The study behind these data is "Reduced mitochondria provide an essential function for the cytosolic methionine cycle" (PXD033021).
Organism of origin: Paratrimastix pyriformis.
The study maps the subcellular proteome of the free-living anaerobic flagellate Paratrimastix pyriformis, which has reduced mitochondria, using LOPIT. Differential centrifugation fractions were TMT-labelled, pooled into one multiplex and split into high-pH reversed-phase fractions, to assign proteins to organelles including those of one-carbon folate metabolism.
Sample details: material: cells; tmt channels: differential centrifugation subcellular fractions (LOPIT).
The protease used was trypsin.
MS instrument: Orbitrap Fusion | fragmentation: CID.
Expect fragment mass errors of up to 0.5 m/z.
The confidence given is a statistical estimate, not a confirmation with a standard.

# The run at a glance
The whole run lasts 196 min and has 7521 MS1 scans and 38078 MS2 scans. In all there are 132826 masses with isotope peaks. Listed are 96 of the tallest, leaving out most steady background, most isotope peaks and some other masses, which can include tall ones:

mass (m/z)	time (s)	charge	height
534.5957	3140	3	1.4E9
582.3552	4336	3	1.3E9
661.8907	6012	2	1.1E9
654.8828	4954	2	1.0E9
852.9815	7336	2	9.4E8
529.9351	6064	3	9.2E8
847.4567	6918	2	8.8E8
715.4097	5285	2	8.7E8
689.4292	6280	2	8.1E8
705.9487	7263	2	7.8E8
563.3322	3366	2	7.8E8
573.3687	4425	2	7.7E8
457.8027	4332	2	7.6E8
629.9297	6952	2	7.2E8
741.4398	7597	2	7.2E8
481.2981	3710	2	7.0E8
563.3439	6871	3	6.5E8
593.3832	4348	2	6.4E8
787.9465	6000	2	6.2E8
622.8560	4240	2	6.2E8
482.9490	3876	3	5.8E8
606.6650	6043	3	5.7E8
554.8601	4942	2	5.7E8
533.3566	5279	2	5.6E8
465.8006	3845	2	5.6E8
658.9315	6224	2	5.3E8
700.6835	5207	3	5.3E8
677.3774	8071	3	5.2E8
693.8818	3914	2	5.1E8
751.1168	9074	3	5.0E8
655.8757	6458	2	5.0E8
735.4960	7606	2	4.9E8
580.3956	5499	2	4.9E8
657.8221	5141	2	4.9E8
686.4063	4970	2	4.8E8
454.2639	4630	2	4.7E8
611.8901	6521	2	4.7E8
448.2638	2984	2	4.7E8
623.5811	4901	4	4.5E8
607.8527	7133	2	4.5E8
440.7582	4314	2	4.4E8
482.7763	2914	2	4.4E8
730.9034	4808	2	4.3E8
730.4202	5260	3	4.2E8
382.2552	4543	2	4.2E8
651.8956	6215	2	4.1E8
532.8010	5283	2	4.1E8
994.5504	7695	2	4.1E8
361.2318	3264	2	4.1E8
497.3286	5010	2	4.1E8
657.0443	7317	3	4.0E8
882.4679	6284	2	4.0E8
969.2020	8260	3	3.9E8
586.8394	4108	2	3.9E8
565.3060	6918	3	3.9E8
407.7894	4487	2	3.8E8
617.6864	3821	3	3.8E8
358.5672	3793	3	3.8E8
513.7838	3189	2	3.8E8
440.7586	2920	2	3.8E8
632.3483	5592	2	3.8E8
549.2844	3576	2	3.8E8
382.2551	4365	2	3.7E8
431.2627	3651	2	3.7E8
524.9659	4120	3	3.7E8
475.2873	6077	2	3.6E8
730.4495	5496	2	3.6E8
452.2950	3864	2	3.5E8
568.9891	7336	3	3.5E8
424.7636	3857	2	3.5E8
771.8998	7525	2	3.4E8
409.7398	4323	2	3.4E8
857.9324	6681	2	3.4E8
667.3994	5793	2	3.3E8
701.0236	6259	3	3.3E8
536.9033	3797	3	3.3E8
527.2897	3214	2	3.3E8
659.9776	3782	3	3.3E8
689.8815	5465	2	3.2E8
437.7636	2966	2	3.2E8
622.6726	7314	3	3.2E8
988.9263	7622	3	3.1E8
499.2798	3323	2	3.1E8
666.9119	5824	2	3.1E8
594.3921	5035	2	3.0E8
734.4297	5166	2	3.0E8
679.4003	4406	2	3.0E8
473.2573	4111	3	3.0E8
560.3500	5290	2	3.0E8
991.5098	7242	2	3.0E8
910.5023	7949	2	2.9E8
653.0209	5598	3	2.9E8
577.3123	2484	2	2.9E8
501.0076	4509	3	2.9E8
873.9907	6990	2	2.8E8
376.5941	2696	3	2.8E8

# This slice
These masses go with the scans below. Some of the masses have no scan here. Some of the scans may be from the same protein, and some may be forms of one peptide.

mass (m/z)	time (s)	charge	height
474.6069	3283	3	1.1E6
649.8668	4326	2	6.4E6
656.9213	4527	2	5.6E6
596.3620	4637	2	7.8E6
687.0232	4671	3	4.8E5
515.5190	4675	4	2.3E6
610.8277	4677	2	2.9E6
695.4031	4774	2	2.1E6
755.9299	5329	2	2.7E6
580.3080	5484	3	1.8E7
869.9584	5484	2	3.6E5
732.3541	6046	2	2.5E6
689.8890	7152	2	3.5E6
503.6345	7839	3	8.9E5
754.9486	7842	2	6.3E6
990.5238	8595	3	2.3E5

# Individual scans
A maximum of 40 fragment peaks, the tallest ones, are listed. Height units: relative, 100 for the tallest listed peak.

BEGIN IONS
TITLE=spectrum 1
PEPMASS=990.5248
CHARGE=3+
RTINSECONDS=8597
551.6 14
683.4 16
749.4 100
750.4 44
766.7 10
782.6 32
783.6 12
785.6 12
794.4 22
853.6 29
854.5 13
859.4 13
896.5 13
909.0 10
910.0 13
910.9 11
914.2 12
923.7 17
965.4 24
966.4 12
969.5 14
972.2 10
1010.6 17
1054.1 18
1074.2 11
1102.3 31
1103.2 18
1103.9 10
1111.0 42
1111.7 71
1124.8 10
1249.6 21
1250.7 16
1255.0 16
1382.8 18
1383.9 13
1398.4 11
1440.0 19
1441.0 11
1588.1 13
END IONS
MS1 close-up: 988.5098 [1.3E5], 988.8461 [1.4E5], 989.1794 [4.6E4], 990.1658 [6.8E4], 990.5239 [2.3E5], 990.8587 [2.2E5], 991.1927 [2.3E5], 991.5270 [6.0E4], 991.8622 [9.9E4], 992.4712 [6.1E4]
Leading candidate: (tmt)-GVALLVAGVDEEGPALFHTDPSGAYVR - 0.99
Annotated peaks:
ion	m/z
y7	749.4
y7 M+1	750.4
b20²⁺	1111.0
b6	782.6
y10	1102.3
b7	853.6
y9	965.4
y15²⁺	794.4
y11	1249.6
b12	1382.8
y10 M+1	1103.2
y17²⁺	923.7
b5	683.4
y11 M+1	1250.7
b12 M+1	1383.9
y16²⁺	859.4
b7 M+1	854.5
y9 M+1	966.4
y15-H2O²⁺	785.6
b6 M+1	783.6
b26²⁺	1398.4
b10	1124.8

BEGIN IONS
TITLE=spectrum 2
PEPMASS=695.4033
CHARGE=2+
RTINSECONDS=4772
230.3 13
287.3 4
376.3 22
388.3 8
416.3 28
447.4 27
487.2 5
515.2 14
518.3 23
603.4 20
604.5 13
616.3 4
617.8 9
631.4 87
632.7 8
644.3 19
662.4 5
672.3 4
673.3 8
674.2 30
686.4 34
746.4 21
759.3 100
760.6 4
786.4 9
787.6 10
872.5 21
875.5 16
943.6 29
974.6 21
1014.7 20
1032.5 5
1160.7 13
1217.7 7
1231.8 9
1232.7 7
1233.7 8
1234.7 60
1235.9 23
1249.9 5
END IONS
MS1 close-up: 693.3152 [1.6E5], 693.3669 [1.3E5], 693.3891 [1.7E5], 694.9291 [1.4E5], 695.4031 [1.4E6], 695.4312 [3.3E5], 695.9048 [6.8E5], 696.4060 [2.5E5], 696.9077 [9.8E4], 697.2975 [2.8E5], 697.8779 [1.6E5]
Leading candidate: (tmt)-GEVEDLAAK(tmt) - 0.99
Annotated peaks:
ion	m/z
b5	759.3
y4	631.4
precursor-H2O²⁺	686.4
b7	943.6
b2	416.3
y2	447.4
y3	518.3
y1	376.3
b6	872.5
y7	974.6
y5	746.4
b4	644.3
y6	875.5
b3	515.2
a2	388.3
a3	487.2
b1	287.3
a4	616.3

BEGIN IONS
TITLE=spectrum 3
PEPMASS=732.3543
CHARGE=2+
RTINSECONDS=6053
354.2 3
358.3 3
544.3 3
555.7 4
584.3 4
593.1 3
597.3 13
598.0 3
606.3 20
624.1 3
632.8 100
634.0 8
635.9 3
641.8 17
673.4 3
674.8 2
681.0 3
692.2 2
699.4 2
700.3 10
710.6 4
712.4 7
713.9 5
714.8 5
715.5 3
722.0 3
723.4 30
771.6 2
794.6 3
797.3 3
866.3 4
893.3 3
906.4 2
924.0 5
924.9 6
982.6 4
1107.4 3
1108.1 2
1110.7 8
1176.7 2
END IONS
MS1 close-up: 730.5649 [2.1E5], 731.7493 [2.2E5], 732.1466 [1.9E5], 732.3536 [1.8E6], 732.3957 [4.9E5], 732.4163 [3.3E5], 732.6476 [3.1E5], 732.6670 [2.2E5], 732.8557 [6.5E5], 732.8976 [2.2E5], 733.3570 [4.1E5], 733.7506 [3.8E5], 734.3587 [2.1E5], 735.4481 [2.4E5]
Leading candidate: (tmt)-FYGEANAQTAY - 0.99
Annotated peaks:
ion	m/z
precursor-H2O²⁺	723.4
b3	597.3
b8	1110.7
b7	982.6
y3	354.2
b5	797.3
y9-H2O	906.4

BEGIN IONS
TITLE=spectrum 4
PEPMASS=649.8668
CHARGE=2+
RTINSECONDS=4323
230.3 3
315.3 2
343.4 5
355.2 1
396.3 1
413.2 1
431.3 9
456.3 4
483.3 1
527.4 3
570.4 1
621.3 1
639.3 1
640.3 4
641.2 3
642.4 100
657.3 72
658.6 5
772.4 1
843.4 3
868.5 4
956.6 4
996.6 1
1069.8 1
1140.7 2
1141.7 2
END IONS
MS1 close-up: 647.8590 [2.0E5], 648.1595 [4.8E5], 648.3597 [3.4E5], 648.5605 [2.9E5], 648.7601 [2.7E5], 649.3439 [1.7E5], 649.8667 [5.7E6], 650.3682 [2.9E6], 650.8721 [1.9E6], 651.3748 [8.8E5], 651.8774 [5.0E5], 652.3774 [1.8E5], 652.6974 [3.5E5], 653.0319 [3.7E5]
Leading candidate: (tmt)-LIADPEQQR - 0.99
Annotated peaks:
ion	m/z
b4	642.4
y5	657.3
y3	431.3
b1	343.4
y8	956.6
b2	456.3
b6	868.5
y5-NH3	640.3
y7	843.4
b3	527.4
a1	315.3
y5-H2O	639.3
y3-H2O	413.2
b7	996.6

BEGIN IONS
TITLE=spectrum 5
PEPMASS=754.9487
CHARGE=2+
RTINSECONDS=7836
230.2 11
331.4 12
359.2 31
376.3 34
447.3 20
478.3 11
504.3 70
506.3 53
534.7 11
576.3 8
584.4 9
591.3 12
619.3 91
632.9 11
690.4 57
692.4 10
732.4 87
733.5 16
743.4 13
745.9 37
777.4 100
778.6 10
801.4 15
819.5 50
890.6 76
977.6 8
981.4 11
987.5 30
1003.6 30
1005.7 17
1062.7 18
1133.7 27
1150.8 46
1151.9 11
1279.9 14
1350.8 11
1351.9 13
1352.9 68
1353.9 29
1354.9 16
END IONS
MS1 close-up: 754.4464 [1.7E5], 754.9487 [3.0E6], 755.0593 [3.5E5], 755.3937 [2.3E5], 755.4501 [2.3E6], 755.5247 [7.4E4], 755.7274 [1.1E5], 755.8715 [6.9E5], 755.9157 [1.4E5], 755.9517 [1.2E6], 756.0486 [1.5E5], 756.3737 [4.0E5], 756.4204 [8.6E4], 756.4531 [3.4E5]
Leading candidate: (tmt)-EFLLSWGAK(tmt) - 0.99
Annotated peaks:
ion	m/z
y5	777.4
b3	619.3
b4	732.4
y6	890.6
y3	504.3
y4	690.4
b2	506.3
b5	819.5
y8	1150.8
precursor-H2O²⁺	745.9
y1	376.3
b1	359.2
y7	1003.6
b6-H2O	987.5
b8 or y8-NH3	1133.7
y2	447.3
b7	1062.7
b6	1005.7
b4 M+1	733.5
b5-H2O	801.4
a1	331.4
a3	591.3
y8 M+1	1151.9
a2	478.3
y5 M+1	778.6
y8²⁺	576.3

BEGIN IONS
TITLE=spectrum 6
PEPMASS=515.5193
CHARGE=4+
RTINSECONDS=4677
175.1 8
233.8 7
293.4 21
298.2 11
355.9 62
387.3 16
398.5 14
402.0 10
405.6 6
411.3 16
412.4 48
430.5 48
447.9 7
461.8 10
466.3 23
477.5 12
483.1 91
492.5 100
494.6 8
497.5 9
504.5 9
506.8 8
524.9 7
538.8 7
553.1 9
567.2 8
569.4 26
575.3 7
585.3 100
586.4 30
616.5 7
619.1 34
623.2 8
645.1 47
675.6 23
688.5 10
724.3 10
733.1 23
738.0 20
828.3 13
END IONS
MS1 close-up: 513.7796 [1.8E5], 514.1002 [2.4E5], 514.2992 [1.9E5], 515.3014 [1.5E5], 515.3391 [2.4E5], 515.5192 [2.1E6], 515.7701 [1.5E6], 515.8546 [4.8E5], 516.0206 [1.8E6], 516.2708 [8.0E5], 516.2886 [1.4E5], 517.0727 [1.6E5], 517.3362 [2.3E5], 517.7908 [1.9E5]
Leading candidate: (tmt)-VHEDLVATHGWPTPDR - 0.99
Annotated peaks:
ion	m/z
b11³⁺	492.5
y5	585.3
y8²⁺	483.1
b4²⁺	355.9
b5²⁺	412.4
b10³⁺	430.5
b10²⁺	645.1
y11²⁺	619.1
y5 M+1	586.4
y10²⁺	569.4
y12²⁺	675.6
b2	466.3
y13²⁺	733.1
y5²⁺	293.4
b11²⁺	738.0
y3	387.3
b9³⁺	411.3
y7	828.3
b3²⁺	298.2
b6²⁺	461.8
b7²⁺	497.5
y1	175.1
b2²⁺	233.8
b9²⁺	616.5
b8-H2O²⁺	538.8

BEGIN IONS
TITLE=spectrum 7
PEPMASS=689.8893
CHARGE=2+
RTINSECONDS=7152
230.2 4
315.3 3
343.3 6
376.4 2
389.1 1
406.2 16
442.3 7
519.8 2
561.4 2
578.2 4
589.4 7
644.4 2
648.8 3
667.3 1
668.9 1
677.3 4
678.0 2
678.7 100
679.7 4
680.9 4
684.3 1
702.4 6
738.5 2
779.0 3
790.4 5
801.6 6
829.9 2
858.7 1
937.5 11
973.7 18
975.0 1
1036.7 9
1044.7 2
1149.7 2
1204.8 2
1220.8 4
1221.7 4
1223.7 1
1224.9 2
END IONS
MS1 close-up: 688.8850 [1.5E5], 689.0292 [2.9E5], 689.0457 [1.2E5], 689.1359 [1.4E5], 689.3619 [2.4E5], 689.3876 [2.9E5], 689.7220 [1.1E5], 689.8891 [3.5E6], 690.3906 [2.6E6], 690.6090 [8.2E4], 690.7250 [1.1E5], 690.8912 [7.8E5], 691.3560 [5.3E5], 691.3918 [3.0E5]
Leading candidate: (tmt)-LVFIVGDAC(cam)R - 0.99
Annotated peaks:
ion	m/z
b7	973.7
y3	406.2
y8	937.5
y9	1036.7
b2	442.3
b3	589.4
b1	343.3
b5	801.6
b4	702.4
y7	790.4
y6	677.3
y5	578.2
a1	315.3
b8	1044.7
b9	1204.8
b6	858.7
y3-NH3	389.1

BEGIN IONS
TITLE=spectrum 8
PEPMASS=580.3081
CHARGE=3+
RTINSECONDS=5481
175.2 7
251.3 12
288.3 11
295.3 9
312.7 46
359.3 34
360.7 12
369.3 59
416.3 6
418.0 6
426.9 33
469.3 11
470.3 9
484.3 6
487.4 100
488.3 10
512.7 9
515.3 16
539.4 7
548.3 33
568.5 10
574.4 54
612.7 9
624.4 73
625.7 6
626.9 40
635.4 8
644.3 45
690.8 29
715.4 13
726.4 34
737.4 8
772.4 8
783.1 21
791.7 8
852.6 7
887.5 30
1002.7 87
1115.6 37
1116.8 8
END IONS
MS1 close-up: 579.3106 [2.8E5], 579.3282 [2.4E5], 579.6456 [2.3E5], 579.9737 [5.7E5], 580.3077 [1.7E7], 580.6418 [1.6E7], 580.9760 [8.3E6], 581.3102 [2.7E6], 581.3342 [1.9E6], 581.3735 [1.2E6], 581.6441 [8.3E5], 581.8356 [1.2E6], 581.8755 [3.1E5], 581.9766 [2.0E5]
Leading candidate: (tmt)-WVEAGDDLHQALR - 0.99
Annotated peaks:
ion	m/z
y4	487.4
b7	1002.7
y5	624.4
y6²⁺	369.3
precursor-H2O³⁺	574.4
y5²⁺	312.7
b3	644.3
b9²⁺	626.9
b8	1115.6
b11²⁺	726.4
y3	359.3
y10²⁺	548.3
y7²⁺	426.9
b6	887.5
b10²⁺	690.8
b12²⁺	783.1
b2	515.3
b4	715.4
y4-H2O	469.3
y2	288.3
y4 M+1	488.3
y9²⁺	512.7
y11²⁺	612.7
b5	772.4
y6	737.4
b8 M+1	1116.8
y10-H2O²⁺	539.4
y7	852.6
y1	175.2
y8²⁺	484.3
b1	416.3

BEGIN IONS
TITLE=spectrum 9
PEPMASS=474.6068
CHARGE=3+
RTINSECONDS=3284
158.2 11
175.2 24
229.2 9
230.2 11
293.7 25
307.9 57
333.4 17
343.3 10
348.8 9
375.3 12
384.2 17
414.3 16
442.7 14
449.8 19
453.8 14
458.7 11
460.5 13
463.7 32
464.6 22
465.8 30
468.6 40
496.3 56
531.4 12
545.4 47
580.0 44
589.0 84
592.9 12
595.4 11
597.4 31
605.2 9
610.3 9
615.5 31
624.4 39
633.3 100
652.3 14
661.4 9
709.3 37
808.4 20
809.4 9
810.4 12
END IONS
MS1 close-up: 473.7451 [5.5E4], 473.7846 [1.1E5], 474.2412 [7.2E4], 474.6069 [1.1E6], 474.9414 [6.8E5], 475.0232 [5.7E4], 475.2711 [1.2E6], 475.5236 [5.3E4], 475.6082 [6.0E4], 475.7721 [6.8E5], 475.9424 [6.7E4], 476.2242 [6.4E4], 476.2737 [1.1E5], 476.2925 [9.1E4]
Leading candidate: (tmt)-RVEVGGVYSAR - 0.99
Annotated peaks:
ion	m/z
b9²⁺	589.0
b3²⁺	307.9
y4	496.3
b8²⁺	545.4
b9-H2O²⁺	580.0
b10²⁺	624.4
y7	709.3
b7²⁺	463.7
b10-H2O²⁺	615.5
y1	175.2
y8	808.4
b6²⁺	414.3
y6	652.3
y5	595.4
y8 M+1	809.4
y2-NH3	229.2

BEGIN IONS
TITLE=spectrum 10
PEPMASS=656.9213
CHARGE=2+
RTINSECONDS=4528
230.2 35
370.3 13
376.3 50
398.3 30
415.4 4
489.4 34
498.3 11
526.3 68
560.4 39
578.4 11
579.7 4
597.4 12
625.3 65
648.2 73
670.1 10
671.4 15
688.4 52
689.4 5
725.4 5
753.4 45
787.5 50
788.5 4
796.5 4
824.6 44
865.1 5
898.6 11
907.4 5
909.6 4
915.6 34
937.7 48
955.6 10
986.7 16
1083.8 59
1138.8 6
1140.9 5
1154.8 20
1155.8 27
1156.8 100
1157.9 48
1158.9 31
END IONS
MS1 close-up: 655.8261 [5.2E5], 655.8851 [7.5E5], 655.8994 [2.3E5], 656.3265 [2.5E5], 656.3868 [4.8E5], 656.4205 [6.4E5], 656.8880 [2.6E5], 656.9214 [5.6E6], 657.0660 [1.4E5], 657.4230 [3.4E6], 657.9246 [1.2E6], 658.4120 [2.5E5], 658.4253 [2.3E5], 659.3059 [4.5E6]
Leading candidate: (tmt)-PAQVQALK(tmt) - 0.99
Annotated peaks:
ion	m/z
precursor-H2O²⁺	648.2
b3	526.3
y4	688.4
y5	787.5
y1	376.3
b7	937.7
b5	753.4
b6	824.6
y3	560.4
y2	489.4
y6	915.6
b2	398.3
y7	986.7
y4-NH3	671.4
a2	370.3
a4	597.4
y6-NH3	898.6
a3	498.3
a5	725.4
y4 M+1	689.4
a6	796.5
a7	909.6
y5 M+1	788.5

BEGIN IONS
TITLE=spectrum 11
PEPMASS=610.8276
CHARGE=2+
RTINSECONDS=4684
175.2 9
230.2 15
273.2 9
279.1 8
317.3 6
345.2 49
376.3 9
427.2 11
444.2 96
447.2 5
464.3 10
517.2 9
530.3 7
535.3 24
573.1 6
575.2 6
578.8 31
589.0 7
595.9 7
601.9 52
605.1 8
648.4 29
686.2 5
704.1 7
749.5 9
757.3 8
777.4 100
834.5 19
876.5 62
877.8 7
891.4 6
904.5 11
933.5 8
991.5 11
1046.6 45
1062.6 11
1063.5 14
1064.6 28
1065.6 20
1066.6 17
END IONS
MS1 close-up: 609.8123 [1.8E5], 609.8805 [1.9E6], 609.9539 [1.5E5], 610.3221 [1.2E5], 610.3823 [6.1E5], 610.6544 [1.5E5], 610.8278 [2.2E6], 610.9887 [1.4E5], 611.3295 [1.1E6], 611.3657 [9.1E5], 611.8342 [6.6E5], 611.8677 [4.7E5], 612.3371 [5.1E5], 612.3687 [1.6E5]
Leading candidate: (tmt)-SFAIEGPDR - 0.99
Annotated peaks:
ion	m/z
b5	777.4
y4	444.2
precursor-H2O²⁺	601.9
b8	1046.6
b4	648.4
b3	535.3
b6	834.5
y4-NH3	427.2
y8	904.5
b2	464.3
a5	749.5
y1	175.2
b3-H2O	517.2
y7	757.3
b1	317.3
y5	573.1
b2-NH3	447.2

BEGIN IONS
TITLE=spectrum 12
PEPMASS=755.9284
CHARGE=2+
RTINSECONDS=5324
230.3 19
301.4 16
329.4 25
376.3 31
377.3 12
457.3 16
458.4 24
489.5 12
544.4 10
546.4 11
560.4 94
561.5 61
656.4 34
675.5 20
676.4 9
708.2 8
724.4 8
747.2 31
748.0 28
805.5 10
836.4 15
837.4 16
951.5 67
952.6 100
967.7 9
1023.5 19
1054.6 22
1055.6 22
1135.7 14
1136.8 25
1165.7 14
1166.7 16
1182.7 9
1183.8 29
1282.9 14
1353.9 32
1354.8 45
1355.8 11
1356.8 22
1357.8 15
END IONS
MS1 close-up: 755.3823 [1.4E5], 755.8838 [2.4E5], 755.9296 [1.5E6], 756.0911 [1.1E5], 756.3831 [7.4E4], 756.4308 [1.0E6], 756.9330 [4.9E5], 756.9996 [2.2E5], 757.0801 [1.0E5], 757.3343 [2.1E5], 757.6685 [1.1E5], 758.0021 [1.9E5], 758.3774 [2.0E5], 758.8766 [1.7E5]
Leading candidate: (tmt)-VQSYEDALK(tmt) - 0.99
Annotated peaks:
ion	m/z
y3	560.4
b6	951.5
precursor-H2O²⁺	747.2
y1	376.3
b1	329.4
y7	1054.6
y4	675.5
b2	457.3
a1	301.4
b5	836.4
b8	1135.7
y8-NH3	1165.7
y2	489.5
b3	544.4
y8	1182.7
y6	967.7
y4 M+1	676.4

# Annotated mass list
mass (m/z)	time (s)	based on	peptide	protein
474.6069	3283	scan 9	(tmt)-RVEVGGVYSAR	Flagellar outer dynein arm-docking complex protein 1 (A0ABQ8UVE0)
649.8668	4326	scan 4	(tmt)-LIADPEQQR	GPI ethanolamine phosphate transferase 1 (A0ABQ8UNJ2)
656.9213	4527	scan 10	(tmt)-PAQVQALK(tmt)	Mitochondrial import receptor subunit TOM34 (A0ABQ8UN85)
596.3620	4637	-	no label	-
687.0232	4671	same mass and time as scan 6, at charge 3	(tmt)-VHEDLVATHGWPTPDR	GPI ethanolamine phosphate transferase 1 (A0ABQ8UNJ2)
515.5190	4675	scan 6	(tmt)-VHEDLVATHGWPTPDR	GPI ethanolamine phosphate transferase 1 (A0ABQ8UNJ2)
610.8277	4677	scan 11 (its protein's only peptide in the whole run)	(tmt)-SFAIEGPDR	CYTH domain-containing protein (A0ABQ8UD12) (rests on one peptide)
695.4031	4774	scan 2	(tmt)-GEVEDLAAK(tmt)	Proteasome subunit alpha type (A0ABQ8US79)
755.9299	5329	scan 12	(tmt)-VQSYEDALK(tmt)	Flagellar outer dynein arm-docking complex protein 1 (A0ABQ8UVE0)
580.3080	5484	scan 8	(tmt)-WVEAGDDLHQALR	Mitochondrial import receptor subunit TOM34 (A0ABQ8UN85)
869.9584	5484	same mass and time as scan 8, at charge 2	(tmt)-WVEAGDDLHQALR	Mitochondrial import receptor subunit TOM34 (A0ABQ8UN85)
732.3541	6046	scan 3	(tmt)-FYGEANAQTAY	GPI ethanolamine phosphate transferase 1 (A0ABQ8UNJ2)
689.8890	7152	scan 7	(tmt)-LVFIVGDAC(cam)R	GPI ethanolamine phosphate transferase 1 (A0ABQ8UNJ2)
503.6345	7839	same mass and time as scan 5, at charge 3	(tmt)-EFLLSWGAK(tmt)	Mitochondrial import receptor subunit TOM34 (A0ABQ8UN85)
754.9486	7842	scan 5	(tmt)-EFLLSWGAK(tmt)	Mitochondrial import receptor subunit TOM34 (A0ABQ8UN85)
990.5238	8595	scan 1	(tmt)-GVALLVAGVDEEGPALFHTDPSGAYVR	Proteasome subunit alpha type (A0ABQ8US79)

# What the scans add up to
- Scans 1 and 2: 2 peptides of Proteasome subunit alpha type (PAPYR_3593, A0ABQ8US79). These scans cover residues 135-161 and 189-197 of its 246 residues.
- Scans 3, 4, 6 and 7: 4 peptides of GPI ethanolamine phosphate transferase 1 (PAPYR_3741, A0ABQ8UNJ2). These scans cover residues 47-56, 260-270, 308-316 and 318-333 of its 946 residues.
- Scans 5, 8 and 10: 3 peptides of Mitochondrial import receptor subunit TOM34 (PAPYR_3291, A0ABQ8UN85). These scans cover residues 11-18, 41-49 and 228-240 of its 415 residues.
- Scans 9 and 12: 2 peptides of Flagellar outer dynein arm-docking complex protein 1 (PAPYR_311, A0ABQ8UVE0). These scans cover residues 170-180 and 354-362 of its 655 residues.